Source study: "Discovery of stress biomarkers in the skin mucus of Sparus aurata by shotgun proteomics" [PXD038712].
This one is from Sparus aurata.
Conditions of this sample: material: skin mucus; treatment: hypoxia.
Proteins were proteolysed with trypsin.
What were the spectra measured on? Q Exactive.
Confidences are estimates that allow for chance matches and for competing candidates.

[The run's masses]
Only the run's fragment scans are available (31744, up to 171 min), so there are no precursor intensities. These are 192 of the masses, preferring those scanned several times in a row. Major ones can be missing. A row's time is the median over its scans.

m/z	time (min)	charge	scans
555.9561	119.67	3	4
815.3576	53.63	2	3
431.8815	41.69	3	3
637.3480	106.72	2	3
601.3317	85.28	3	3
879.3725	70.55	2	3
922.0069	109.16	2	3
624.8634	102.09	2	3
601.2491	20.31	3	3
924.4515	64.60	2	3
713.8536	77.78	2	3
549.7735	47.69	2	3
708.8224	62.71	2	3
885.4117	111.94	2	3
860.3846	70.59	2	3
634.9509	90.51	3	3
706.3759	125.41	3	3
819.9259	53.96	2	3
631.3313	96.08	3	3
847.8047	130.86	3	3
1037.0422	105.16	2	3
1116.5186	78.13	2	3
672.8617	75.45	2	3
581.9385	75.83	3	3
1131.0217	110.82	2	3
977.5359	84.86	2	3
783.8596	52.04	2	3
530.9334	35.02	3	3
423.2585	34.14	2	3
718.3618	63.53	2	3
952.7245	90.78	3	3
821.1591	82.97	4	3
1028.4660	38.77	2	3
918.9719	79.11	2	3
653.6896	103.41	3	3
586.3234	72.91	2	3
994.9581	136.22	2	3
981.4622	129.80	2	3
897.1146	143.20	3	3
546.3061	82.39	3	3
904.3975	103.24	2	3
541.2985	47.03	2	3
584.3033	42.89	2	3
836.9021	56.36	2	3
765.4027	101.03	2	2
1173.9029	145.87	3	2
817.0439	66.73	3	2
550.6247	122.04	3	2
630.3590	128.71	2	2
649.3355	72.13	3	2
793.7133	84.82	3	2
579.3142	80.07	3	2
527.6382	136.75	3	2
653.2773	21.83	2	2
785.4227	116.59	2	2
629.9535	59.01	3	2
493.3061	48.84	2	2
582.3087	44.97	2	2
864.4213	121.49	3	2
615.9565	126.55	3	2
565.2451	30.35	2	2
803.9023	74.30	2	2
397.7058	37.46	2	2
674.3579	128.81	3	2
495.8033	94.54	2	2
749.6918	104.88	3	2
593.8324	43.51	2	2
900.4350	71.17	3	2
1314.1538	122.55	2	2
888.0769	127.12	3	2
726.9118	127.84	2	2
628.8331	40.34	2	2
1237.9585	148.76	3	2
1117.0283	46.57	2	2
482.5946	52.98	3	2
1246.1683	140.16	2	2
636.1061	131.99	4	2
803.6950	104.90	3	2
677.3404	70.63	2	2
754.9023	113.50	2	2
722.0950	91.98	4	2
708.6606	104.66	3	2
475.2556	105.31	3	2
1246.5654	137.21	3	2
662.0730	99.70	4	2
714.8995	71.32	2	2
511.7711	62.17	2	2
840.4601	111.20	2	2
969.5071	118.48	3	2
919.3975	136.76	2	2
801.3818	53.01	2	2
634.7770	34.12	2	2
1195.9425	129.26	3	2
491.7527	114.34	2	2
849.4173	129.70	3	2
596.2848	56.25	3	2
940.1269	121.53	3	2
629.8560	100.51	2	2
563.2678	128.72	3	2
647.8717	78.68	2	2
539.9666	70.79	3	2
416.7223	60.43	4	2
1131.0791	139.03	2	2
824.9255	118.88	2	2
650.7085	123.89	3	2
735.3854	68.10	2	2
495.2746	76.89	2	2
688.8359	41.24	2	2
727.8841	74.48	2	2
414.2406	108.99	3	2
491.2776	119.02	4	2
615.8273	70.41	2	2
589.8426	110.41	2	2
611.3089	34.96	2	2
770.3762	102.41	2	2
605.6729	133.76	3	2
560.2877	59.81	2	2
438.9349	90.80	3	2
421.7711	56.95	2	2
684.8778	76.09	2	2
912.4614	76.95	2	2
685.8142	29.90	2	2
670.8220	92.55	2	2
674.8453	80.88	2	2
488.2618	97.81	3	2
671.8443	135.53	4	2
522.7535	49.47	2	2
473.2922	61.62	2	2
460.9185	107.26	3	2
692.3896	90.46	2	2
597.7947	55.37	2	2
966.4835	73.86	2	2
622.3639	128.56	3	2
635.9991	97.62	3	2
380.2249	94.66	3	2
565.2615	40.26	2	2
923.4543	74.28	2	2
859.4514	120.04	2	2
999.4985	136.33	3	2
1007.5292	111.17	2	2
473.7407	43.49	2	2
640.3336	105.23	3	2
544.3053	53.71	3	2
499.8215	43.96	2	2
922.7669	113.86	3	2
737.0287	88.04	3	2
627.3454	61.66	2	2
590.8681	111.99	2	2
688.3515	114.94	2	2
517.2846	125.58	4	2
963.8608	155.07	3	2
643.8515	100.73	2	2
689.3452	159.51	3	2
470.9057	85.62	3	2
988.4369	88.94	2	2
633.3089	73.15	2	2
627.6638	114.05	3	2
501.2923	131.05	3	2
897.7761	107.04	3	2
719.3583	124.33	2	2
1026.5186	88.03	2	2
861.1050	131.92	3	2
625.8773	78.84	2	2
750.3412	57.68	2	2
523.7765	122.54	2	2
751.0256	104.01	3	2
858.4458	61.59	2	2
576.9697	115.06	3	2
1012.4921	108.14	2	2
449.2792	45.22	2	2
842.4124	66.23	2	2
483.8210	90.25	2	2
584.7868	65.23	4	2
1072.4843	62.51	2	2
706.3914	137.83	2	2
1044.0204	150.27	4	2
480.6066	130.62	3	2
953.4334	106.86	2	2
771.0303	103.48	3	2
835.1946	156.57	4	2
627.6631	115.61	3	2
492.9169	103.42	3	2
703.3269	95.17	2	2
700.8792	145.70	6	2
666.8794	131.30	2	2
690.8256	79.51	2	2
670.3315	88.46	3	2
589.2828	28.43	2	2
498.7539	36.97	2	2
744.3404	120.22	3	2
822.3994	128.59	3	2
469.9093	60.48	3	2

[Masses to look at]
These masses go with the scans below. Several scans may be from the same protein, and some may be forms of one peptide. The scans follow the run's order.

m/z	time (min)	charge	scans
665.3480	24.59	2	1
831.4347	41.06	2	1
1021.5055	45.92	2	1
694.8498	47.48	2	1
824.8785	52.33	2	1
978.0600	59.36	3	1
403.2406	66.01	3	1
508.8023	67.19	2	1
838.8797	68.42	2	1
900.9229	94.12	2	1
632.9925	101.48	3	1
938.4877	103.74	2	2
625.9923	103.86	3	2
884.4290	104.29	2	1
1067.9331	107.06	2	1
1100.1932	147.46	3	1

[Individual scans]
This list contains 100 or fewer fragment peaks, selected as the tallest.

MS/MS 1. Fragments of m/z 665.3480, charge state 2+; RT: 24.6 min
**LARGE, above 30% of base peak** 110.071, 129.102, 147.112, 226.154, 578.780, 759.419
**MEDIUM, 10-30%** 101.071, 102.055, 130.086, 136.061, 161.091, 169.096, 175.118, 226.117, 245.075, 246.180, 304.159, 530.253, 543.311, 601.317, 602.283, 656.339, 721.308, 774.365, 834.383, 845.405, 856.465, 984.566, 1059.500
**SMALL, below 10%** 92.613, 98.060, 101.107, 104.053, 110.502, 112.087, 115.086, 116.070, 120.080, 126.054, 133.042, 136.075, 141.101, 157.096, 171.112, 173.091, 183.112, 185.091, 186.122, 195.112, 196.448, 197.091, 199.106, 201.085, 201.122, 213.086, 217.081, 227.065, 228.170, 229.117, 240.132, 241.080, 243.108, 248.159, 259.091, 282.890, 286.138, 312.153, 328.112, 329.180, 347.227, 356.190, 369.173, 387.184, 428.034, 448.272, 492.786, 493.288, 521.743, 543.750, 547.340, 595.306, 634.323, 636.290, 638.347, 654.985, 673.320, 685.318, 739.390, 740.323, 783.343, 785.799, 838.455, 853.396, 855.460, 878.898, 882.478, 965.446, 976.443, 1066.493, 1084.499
Peak identities:
  101.107 imm K
  102.055 a_1
  129.102 y_1-H2O
  130.086 y_1-NH3
  147.112 y_1
  217.081 a_2
  227.065 b_2-H2O
  228.170 y_2-H2O
  245.075 b_2
  246.180 y_2
  312.153 internal-PDV
  328.112 b_3-H2O
  347.227 y_3
  448.272 y_4
  492.786 y_9^2
  493.288 y_9^2+i
  543.311 y_10^2
  547.340 y_5
  638.347 internal-PKPDVT
  656.339 parent-H2O^2
  759.419 y_7
  783.343 b_7
  965.446 b_9-H2O
  984.566 y_9
  1066.493 b_10-H2O
  1084.499 b_10
First choice: EDTPKPDVTTVK, probability 98%
Source protein: THUMP domain-containing protein 1 (THUMPD1, A0A671TQC2)

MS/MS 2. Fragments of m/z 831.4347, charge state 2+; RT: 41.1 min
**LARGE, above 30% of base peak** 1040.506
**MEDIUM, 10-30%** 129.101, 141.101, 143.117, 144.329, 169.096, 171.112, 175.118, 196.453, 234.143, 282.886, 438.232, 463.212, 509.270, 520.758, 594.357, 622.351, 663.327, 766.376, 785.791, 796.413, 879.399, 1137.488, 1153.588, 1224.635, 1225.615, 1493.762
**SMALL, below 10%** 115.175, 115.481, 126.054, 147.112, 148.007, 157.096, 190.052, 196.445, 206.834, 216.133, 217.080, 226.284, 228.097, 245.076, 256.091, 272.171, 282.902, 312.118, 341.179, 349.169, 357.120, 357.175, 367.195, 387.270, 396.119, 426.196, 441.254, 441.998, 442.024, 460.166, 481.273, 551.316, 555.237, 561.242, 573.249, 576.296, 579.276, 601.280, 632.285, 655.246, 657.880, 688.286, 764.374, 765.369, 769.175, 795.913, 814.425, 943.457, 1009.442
Peak identities:
  141.101 a_2
  169.096 b_2
  175.118 y_1
  341.179 internal-PTAA
  367.195 b_4
  438.232 b_5
  481.273 a_6
  509.270 b_6
  520.758 y_9^2
  551.316 internal-PPTAAL
  594.357 a_7
  622.351 b_7
  795.913 y_15^2
  796.413 y_15^2+i
  943.457 y_8
  1040.506 y_9
  1153.588 y_10
  1224.635 y_11
  1493.762 y_14
First choice: APPTAALPPSAQEQQR, probability 99%
Source protein: Ubiquitin carboxyl-terminal hydrolase (MINDY1, A0A671UN52)

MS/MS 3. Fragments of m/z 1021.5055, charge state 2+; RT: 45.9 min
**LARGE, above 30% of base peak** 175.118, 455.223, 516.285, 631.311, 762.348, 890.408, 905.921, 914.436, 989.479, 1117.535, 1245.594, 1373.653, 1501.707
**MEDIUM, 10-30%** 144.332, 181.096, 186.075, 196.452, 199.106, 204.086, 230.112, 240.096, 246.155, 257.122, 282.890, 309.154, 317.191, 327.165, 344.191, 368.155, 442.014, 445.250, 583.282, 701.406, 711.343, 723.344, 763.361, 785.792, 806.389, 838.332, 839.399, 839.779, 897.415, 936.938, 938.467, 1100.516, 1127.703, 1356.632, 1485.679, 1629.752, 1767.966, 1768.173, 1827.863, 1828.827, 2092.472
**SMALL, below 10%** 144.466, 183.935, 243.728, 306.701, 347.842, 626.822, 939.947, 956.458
Peak identities:
  175.118 y_1
  181.096 internal-TP-H2O
  199.106 internal-TP
  230.112 internal-TQ
  246.155 y_2
  257.122 internal-QQ
  309.154 internal-PTQ-H2O
  317.191 y_3
  327.165 internal-PTQ
  445.250 y_4
  455.223 internal-PTQQ
  516.285 y_5
  583.282 internal-PTQQQ
  631.311 y_6
  762.348 y_7
  806.389 y_14-H2O^2
  890.408 y_8
  905.921 y_16-NH3^2
  914.436 y_16^2
  989.479 y_9
  1100.516 y_10-NH3
  1117.535 y_10
  1245.594 y_11
  1356.632 y_12-NH3
  1373.653 y_12
  1501.707 y_13
  1629.752 y_14
  1827.863 y_16
First choice: ITPTQQQQQVQMDAQAAR, probability 99%
Source protein: Toll interacting protein (TOLLIP, A0A671UBH9)

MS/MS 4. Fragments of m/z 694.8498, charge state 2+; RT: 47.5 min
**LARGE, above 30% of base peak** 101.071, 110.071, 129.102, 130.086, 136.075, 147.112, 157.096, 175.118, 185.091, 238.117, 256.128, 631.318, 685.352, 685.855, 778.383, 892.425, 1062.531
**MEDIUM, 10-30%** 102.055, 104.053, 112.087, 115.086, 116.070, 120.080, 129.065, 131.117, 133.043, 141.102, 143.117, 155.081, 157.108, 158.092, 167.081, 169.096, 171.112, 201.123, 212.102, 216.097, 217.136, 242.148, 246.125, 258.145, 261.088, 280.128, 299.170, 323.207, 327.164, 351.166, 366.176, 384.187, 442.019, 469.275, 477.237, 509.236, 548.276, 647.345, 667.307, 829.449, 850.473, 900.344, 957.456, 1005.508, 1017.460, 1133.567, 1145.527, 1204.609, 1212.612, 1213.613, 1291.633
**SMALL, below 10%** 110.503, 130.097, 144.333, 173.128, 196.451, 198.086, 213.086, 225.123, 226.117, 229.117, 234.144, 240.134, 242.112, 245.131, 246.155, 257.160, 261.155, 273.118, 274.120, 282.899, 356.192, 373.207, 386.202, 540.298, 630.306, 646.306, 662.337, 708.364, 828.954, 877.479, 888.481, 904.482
Peak identities:
  101.071 imm Q
  104.053 imm M
  112.087 imm R-NH3
  157.096 a_2
  157.108 y_1-H2O
  158.092 y_1-NH3
  167.081 b_2-H2O
  175.118 y_1
  185.091 b_2
  238.117 b_3-H2O
  240.134 internal-VAS-H2O
  242.148 internal-AGI
  256.128 b_3
  258.145 internal-VAS
  299.170 a_4
  327.164 b_4
  356.192 a_5
  366.176 b_5-H2O
  384.187 b_5
  477.237 y_4
  548.276 y_5
  647.345 y_6
  778.383 y_7
  892.425 y_8
  1005.508 y_9
  1062.531 y_10
  1133.567 y_11
  1204.609 y_12
  1291.633 y_13
First choice: PSAAGINMVASSQR, probability 99%
Source protein: RNA helicase (DHX9, A0A671U4Q9)

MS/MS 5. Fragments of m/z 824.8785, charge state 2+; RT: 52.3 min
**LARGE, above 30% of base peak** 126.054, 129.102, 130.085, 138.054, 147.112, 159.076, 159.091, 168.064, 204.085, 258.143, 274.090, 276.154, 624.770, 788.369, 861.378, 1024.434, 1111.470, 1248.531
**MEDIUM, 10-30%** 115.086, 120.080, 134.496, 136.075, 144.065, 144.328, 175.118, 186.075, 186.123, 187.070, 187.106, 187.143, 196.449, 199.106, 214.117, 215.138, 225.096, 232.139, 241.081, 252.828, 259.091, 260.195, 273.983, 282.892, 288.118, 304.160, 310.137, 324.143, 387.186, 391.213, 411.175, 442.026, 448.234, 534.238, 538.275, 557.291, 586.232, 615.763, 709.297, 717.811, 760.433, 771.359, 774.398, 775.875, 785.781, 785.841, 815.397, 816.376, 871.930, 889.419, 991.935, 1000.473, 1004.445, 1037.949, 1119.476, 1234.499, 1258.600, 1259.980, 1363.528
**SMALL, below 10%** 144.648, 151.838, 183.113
Peak identities:
  129.102 y_1-H2O
  130.085 y_1-NH3
  136.075 imm Y
  147.112 y_1
  159.091 imm W
  187.143 a_2
  199.106 internal-PT
  215.138 b_2
  225.096 internal-HS
  241.081 internal-EE-H2O
  258.143 y_2-H2O
  259.091 internal-EE
  276.154 y_2
  324.143 internal-WH
  387.186 y_3-H2O
  411.175 internal-WHS
  534.238 y_4
  538.275 b_4
  586.232 internal-PTEEE
  615.763 y_10-H2O^2
  624.770 y_10^2
  709.297 y_11-NH3^2
  717.811 y_11^2
  788.369 b_6
  861.378 y_7
  1024.434 y_8
  1111.470 y_9
  1248.531 y_10
First choice: LTWHSYPTEEEEK, probability 99%
Source protein: Chromobox 1 (cbx1a, A0A671TY86)

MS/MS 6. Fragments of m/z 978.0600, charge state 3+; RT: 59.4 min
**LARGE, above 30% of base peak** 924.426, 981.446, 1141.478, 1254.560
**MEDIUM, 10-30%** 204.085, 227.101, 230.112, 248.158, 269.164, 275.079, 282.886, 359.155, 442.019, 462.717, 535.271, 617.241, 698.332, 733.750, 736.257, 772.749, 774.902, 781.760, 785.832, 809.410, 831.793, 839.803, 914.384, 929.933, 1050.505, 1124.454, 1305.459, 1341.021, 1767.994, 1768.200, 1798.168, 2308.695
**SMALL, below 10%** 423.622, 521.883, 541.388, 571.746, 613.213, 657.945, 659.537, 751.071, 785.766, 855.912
Peak identities:
  227.101 b_2-NH3
  248.158 y_2
  275.079 internal-NC(cam)
  359.155 b_3
  462.717 y_8^2
  535.271 y_5
  617.241 b_5
  698.332 y_6
  781.760 b_14-NH3^2
  839.803 b_15^2
  924.426 y_8
  981.446 y_9
  1124.454 y_10-NH3
  1141.478 y_10
  1254.560 y_11
  1305.459 b_12
First choice: DKDEEGGEDDTNC(cam)NVIC(cam)GPEYSAETK, probability 90%
Source protein: RNA helicase (DHX9, A0A671U4Q9)

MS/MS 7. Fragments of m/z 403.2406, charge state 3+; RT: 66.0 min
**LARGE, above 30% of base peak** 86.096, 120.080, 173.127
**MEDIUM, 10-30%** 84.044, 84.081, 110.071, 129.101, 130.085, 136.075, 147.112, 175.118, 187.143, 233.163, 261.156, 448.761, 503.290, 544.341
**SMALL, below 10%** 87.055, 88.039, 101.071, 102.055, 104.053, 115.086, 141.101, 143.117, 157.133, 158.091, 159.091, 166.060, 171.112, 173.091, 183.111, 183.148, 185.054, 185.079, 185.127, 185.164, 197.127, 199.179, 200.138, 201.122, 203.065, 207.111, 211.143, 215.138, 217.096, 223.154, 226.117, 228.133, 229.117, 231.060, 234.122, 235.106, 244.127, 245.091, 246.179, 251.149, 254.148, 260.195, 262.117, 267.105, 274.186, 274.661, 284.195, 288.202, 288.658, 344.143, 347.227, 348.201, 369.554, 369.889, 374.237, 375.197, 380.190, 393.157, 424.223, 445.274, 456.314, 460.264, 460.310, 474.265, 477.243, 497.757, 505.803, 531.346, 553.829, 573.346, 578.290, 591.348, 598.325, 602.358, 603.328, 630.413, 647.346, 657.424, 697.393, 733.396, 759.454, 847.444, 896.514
Peak identities:
  84.044 imm E-H2O
  84.081 imm K-NH3
  86.096 imm L/I
  102.055 imm E
  110.071 imm H
  129.101 y_1-H2O
  130.085 y_1-NH3
  147.112 y_1
  171.112 a_2
  260.195 y_2
  284.195 a_3
  347.227 y_3
  348.201 internal-PLH
  369.554 y_10^3
  369.889 y_10^3+i
  380.190 internal-LHE
  448.761 y_8^2
  460.310 y_4
  477.243 internal-PLHE
  531.346 y_5
  553.829 y_10^2
  578.290 b_5
  630.413 y_6
  647.346 internal-PLHEVA
  759.454 y_7
  896.514 y_8
First choice: TPLHEVALSIK, probability 98%
Source protein: RNA helicase (DHX9, A0A671U4Q9)

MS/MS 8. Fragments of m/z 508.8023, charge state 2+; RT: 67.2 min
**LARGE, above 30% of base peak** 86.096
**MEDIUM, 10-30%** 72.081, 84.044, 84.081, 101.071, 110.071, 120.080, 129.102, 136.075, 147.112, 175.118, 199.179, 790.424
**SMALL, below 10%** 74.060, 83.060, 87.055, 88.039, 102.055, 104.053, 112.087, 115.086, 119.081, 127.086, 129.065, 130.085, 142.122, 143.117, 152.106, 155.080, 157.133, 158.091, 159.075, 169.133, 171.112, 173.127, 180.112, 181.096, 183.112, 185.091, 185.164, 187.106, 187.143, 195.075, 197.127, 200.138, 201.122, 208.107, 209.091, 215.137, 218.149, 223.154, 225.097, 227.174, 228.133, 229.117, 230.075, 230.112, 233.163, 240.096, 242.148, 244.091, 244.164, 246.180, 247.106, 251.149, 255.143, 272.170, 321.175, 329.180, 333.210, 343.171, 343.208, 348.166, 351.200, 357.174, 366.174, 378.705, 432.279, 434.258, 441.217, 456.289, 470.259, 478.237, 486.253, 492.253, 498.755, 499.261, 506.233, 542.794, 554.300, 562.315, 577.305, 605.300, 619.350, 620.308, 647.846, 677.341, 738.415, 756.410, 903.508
Peak identities:
  84.044 imm Q-NH3
  84.081 imm K-NH3
  86.096 imm L/I
  88.039 imm D
  101.071 imm Q
  129.102 y_1-H2O
  130.085 y_1-NH3
  147.112 y_1
  199.179 a_2
  227.174 b_2
  321.175 y_3
  329.180 internal-QLS
  357.174 internal-LDQ
  434.258 y_4
  470.259 internal-ILDQ
  562.315 y_5
  677.341 y_6
  790.424 y_7
  903.508 y_8
First choice: IILDQLSSK, probability 95%
Source protein: C-C motif chemokine (ccl20l, A0A671YVF8)
Another precursor seems to contribute: LTQVLNTHYLAPR (3+, m/z 509.29): y_1 175.118, b_2 215.137, y_2 272.170, y_3 343.208, y_4 456.289, y_5 619.350, y_6 756.410

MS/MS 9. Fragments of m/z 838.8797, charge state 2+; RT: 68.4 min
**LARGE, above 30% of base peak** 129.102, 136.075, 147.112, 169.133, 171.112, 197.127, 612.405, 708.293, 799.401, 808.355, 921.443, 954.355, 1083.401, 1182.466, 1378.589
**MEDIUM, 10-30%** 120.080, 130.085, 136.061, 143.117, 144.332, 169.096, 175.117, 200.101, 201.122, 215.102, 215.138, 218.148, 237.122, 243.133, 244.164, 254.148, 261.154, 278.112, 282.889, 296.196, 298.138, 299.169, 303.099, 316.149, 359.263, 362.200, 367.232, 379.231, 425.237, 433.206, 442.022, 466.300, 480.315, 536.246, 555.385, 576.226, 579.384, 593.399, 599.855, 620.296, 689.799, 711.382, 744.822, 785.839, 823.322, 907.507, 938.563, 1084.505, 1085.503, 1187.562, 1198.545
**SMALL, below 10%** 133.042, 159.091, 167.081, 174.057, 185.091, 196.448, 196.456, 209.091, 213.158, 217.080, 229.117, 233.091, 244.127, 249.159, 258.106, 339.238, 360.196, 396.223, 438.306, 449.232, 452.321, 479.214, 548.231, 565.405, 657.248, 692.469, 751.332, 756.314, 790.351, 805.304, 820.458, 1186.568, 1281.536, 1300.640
Peak identities:
  129.102 y_1-H2O
  130.085 y_1-NH3
  136.075 imm Y
  147.112 y_1
  215.102 b_2
  244.127 y_2-NH3
  261.154 y_2
  298.138 b_3-H2O
  316.149 b_3
  362.200 y_3
  449.232 y_4
  479.214 b_4
  576.226 b_5-NH3
  620.296 y_6
  751.332 y_7
  756.314 b_6
  790.351 y_8-H2O
  808.355 y_8
  921.443 y_9
  1084.505 y_10
  1085.503 y_10+i
  1198.545 y_11
First choice: VDTYNYIGMGNSTNK, probability 99%
Source protein: RNA helicase (DHX9, A0A671U4Q9)

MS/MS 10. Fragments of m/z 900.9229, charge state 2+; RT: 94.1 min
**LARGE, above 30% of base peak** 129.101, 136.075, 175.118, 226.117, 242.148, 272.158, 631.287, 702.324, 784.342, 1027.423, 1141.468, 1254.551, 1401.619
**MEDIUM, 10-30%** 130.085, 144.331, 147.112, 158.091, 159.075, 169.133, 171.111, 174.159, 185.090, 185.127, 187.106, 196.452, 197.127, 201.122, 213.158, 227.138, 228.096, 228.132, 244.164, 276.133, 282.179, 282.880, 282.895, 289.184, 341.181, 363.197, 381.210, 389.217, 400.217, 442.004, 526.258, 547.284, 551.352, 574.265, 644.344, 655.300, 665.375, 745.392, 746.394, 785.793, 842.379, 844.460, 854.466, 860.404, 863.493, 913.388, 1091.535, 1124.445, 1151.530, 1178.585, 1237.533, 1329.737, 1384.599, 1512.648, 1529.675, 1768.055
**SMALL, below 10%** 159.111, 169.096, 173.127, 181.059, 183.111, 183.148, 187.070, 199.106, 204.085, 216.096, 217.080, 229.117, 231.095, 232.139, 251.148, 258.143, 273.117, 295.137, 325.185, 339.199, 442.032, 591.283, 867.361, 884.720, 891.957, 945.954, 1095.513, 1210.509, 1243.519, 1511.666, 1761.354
Peak identities:
  136.075 imm Y
  158.091 y_1-NH3
  159.075 b_2
  175.118 y_1
  244.164 a_3
  272.158 b_3
  363.197 y_3
  389.217 internal-IQF
  400.217 b_4
  526.258 y_4
  547.284 b_5
  655.300 y_5
  784.342 y_6
  913.388 y_7
  1027.423 y_8
  1124.445 y_9-NH3
  1141.468 y_9
  1237.533 y_10-NH3
  1254.551 y_10
  1384.599 y_11-NH3
  1401.619 y_11
  1511.666 y_12-H2O
  1512.648 y_12-NH3
  1529.675 y_12
First choice: SAIQFLNNEEEYTSR, probability 99%
Source protein: Extended synaptotagmin 1 (ESYT1, A0A671Y6R8)

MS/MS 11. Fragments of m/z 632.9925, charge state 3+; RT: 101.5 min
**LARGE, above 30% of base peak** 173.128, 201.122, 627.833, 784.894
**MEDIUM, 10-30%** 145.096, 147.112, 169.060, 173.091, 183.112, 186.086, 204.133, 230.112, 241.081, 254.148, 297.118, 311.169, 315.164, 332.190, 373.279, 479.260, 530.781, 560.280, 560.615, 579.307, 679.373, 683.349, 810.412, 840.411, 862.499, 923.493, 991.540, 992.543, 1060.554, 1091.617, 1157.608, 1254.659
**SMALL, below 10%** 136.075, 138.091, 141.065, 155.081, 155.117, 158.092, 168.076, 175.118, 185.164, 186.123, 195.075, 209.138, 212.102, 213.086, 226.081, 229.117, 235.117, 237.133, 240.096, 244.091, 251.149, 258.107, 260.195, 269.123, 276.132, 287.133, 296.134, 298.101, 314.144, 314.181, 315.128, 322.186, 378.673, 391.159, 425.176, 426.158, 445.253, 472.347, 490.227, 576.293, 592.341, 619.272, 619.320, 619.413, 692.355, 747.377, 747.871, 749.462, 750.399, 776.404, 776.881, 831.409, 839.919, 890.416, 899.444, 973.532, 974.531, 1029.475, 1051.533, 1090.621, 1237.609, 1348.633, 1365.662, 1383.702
Peak identities: -
First choice: unknown

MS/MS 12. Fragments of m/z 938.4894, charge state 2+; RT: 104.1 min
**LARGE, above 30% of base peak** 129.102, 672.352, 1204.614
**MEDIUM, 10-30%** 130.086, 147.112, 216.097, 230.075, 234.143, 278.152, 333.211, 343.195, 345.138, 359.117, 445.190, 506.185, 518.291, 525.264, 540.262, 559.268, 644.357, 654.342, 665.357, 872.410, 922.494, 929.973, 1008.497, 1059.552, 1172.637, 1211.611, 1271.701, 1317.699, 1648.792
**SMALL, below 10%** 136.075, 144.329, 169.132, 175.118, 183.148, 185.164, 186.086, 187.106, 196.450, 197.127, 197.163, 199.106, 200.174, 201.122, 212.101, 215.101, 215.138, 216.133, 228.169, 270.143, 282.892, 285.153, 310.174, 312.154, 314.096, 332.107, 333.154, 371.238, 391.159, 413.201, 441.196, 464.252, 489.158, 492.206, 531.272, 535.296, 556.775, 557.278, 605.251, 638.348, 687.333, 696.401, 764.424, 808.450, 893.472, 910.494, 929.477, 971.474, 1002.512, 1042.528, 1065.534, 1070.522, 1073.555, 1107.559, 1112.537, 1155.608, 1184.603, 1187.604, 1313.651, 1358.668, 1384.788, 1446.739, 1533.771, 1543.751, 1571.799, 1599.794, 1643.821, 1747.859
Peak identities:
  129.102 y_1-H2O
  130.086 y_1-NH3
  147.112 y_1
  169.132 internal-PV-CO
  186.086 internal-GQ
  187.106 internal-VS
  197.127 internal-PV
  200.174 a_2
  215.101 internal-VD
  216.133 y_2-H2O
  228.169 b_2
  234.143 y_2
  285.153 internal-GQV
  312.154 internal-PVD
  314.096 internal-DSE-H2O
  332.107 internal-DSE
  333.154 internal-FGQ
  333.211 y_3
  343.195 b_3
  413.201 b_4-NH3
  441.196 internal-PVDE
  445.190 internal-DSEL
  518.291 y_5
  531.272 a_5
  540.262 internal-PVDEV
  556.775 b_10^2
  557.278 b_10^2+i
  559.268 b_5
  644.357 a_6
  654.342 b_6-H2O
  665.357 y_6
  672.352 b_6
  687.333 internal-PVDEVF
  764.424 y_7
  893.472 y_8
  929.477 parent-H2O^2
  929.973 parent-NH3^2
  1008.497 y_9
  1107.559 y_10
  1112.537 b_10
  1204.614 y_11
  1211.611 b_11
  1317.699 y_12
  1358.668 b_12
  1446.739 y_13
  1533.771 y_14
  1543.751 b_14
  1648.792 y_15
  1747.859 y_16
First choice: KVDSELPVDEVFGQVSK, probability 99%
Source protein: Adenylate kinase isoenzyme 1 (AK1, A0A671VBF9)

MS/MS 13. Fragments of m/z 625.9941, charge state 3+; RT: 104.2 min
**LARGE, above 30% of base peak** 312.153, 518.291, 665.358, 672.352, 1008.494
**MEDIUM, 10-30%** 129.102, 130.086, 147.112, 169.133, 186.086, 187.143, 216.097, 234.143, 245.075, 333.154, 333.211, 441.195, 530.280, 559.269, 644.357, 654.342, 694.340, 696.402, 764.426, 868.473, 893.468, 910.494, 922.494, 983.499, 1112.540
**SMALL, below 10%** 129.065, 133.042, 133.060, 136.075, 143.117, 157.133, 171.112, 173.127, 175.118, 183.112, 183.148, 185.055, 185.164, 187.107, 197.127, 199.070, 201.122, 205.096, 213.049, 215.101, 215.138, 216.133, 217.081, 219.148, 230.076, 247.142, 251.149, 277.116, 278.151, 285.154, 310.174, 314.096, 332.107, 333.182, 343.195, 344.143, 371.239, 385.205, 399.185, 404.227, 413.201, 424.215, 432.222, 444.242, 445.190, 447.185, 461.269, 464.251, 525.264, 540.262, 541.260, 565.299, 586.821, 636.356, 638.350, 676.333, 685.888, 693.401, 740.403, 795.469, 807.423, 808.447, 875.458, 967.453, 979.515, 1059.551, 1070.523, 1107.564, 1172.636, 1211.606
Same neutral mass as scan 12, at another charge and at about the same time. The peaks in common include scan 12's y_2, y_3, y_5, y_6, y_7, y_8, y_9 and y_10.
Peak identities:
  129.102 y_1-H2O
  130.086 y_1-NH3
  147.112 y_1
  169.133 internal-PV-CO
  186.086 internal-GQ
  187.107 internal-VS
  197.127 internal-PV
  199.070 internal-SE-H2O
  205.096 internal-FG
  215.101 internal-VD
  216.133 y_2-H2O
  217.081 internal-SE
  219.148 internal-VF-CO
  234.143 y_2
  245.075 internal-DE
  247.142 internal-VF
  285.154 internal-GQV
  312.153 internal-PVD
  314.096 internal-DSE-H2O
  332.107 internal-DSE
  333.154 internal-FGQ
  333.182 y_6^2
  333.211 y_3
  343.195 b_3
  344.143 internal-VDE
  385.205 b_7^2
  413.201 b_4-NH3
  432.222 internal-VFGQ
  441.195 internal-PVDE
  444.242 y_4-NH3
  445.190 internal-DSEL
  461.269 y_4
  518.291 y_5
  540.262 internal-PVDEV
  541.260 b_5-H2O
  559.269 b_5
  644.357 a_6
  654.342 b_6-H2O
  665.358 y_6
  672.352 b_6
  764.426 y_7
  868.473 b_8
  875.458 y_8-H2O
  893.468 y_8
  983.499 b_9
  1008.494 y_9
  1107.564 y_10
  1112.540 b_10
  1211.606 b_11
First choice: KVDSELPVDEVFGQVSK, probability 99%
Source protein: Adenylate kinase isoenzyme 1 (AK1, A0A671VBF9)

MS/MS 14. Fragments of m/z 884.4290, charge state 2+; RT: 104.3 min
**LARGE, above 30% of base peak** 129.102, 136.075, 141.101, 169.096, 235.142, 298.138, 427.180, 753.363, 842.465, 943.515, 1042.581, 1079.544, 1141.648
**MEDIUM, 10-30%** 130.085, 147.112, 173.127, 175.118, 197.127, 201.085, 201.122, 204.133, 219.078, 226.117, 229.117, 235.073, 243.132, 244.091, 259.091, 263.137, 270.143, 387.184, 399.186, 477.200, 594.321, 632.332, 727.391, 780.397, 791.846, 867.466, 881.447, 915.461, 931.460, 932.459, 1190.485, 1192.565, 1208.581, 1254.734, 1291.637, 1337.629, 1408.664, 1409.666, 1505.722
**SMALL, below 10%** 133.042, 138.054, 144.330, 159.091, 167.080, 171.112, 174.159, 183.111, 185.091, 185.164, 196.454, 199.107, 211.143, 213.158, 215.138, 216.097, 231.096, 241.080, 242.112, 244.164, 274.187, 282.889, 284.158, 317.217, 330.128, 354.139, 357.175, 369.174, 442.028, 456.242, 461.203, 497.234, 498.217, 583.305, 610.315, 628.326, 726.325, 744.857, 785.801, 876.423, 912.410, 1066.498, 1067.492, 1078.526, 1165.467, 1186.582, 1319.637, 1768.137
Peak identities:
  129.102 y_1-H2O
  130.085 y_1-NH3
  136.075 imm Y
  147.112 y_1
  159.091 imm W
  204.133 y_2
  235.142 a_2
  263.137 b_2
  298.138 internal-PAE
  317.217 y_3
  330.128 internal-AEE
  427.180 internal-PAEE
  594.321 y_6
  753.363 y_14^2
  780.397 y_7
  881.447 y_8
  1079.544 y_10
  1208.581 y_11
  1337.629 y_12
  1408.664 y_13
  1409.666 y_13+i
  1505.722 y_14
First choice: YVPAEEPTTWGGYLGK, probability 99%
Source protein: WD repeat domain, phosphoinositide interacting 2 (WIPI2, A0A671WTM6)
Another precursor seems to contribute: TGIDQLVVTPISQAQAK (2+, m/z 884.99): b_4 387.184, b_6 628.326, y_6 632.332, b_7 727.391, y_8 842.465, y_9 943.515, y_10 1042.581, y_11 1141.648, y_12 1254.734

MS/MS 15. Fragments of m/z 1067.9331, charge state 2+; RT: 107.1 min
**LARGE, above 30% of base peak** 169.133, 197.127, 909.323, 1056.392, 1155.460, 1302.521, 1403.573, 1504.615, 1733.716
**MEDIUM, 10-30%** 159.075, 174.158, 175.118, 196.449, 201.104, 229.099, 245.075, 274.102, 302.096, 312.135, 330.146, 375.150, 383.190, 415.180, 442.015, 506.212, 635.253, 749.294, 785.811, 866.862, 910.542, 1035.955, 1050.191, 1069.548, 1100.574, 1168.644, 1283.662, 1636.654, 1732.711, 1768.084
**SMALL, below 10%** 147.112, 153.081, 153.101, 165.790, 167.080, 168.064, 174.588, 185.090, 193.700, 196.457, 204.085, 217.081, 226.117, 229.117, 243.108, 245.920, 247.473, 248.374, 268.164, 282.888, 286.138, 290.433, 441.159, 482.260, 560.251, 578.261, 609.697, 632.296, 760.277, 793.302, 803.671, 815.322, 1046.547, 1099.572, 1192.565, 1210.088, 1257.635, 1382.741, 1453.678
Peak identities:
  159.075 b_2
  175.118 y_1
  201.104 internal-PM-CO
  217.081 internal-DE-CO
  229.099 internal-PM
  245.075 internal-DE
  274.102 b_3
  312.135 internal-PMT-H2O
  330.146 internal-PMT
  506.212 y_4
  578.261 internal-PMTTF
  635.253 y_5
  749.294 y_6
  815.322 b_8-H2O
  866.862 y_14^2
  909.323 y_7
  1056.392 y_8
  1155.460 y_9
  1302.521 y_10
  1403.573 y_11
  1504.615 y_12
  1732.711 y_14
  1733.716 y_14+i
First choice: SADEPMTTFVFC(cam)NEC(cam)GNR, probability 99%
Source protein: Transcription elongation factor (TCEA1, A0A671V9D9)

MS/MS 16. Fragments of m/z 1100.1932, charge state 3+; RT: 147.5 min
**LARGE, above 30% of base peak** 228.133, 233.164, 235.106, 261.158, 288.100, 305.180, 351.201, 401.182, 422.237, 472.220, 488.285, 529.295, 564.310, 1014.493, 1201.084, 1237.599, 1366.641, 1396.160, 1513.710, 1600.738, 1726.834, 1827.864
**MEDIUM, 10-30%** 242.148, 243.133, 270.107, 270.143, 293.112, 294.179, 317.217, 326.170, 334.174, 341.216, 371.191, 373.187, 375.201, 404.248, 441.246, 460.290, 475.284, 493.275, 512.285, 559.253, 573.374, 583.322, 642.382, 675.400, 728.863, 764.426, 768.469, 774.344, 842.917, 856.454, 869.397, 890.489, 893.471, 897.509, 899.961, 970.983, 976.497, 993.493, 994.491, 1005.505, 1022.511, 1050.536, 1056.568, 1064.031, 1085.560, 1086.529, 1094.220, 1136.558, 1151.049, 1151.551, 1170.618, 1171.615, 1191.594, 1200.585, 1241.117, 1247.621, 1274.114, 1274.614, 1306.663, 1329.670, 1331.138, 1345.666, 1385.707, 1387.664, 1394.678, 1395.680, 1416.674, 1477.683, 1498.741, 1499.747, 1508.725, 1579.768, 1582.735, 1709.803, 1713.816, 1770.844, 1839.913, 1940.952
Peak identities:
  228.133 internal-AVG
  288.100 b_2
  305.180 y_3
  341.216 internal-LAVG
  373.187 a_3
  401.182 b_3
  404.248 y_4
  472.220 b_4
  475.284 y_5
  559.253 b_5
  675.400 y_7
  774.344 b_7
  890.489 y_9
  1005.505 y_10
  1247.621 y_12
  1394.678 y_13
  1395.680 y_13+i
  1508.725 y_14
  1579.768 y_15
  1709.803 y_16-NH3
  1726.834 y_16
  1839.913 y_17
First choice: (ac)-MNLASQSGDAGGSQLLFANFNQDNTSLAVGTK, probability 99%
Source protein: WD repeat domain, phosphoinositide interacting 2 (WIPI2, A0A671WTM6)
Another precursor seems to contribute: LFIGGLSFETNEESLAAAFGK (2+, m/z 1101.06): b_2 261.158, y_3 351.201, y_4 422.237, b_5 488.285, y_5 493.275, y_6 564.310, y_8 764.426, y_9 893.471, y_10 1022.511, y_11 1136.558, y_12 1237.599, y_13 1366.641, y_14 1513.710, y_15 1600.738, y_16 1713.816, y_17 1770.844, y_18 1827.864, y_19 1940.952

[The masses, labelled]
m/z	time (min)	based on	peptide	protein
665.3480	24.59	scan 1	EDTPKPDVTTVK	THUMPD1
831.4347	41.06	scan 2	APPTAALPPSAQEQQR	MINDY1
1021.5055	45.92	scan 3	ITPTQQQQQVQMDAQAAR	TOLLIP
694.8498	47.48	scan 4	PSAAGINMVASSQR	DHX9
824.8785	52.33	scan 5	LTWHSYPTEEEEK	cbx1a
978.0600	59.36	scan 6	DKDEEGGEDDTNC(cam)NVIC(cam)GPEYSAETK	DHX9
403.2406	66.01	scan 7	TPLHEVALSIK	DHX9
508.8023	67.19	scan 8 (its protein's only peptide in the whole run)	IILDQLSSK	ccl20l (rests on one peptide)
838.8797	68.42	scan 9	VDTYNYIGMGNSTNK	DHX9
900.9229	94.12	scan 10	SAIQFLNNEEEYTSR	ESYT1
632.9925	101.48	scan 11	unknown	-
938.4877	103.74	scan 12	KVDSELPVDEVFGQVSK	AK1
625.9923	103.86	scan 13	KVDSELPVDEVFGQVSK	AK1
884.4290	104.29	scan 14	YVPAEEPTTWGGYLGK	WIPI2
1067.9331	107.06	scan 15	SADEPMTTFVFC(cam)NEC(cam)GNR	TCEA1
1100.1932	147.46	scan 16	(ac)-MNLASQSGDAGGSQLLFANFNQDNTSLAVGTK	WIPI2

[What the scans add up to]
- Scans 4, 6, 7 and 9: 4 peptides of RNA helicase (DHX9, A0A671U4Q9). These scans cover residues 40-54, 631-656, 831-841 and 1176-1189 of its 1314 residues.
- Scans 14 and 16: 2 peptides of WD repeat domain, phosphoinositide interacting 2 (WIPI2, A0A671WTM6). These scans cover residues 50-81 and 315-330 of its 476 residues.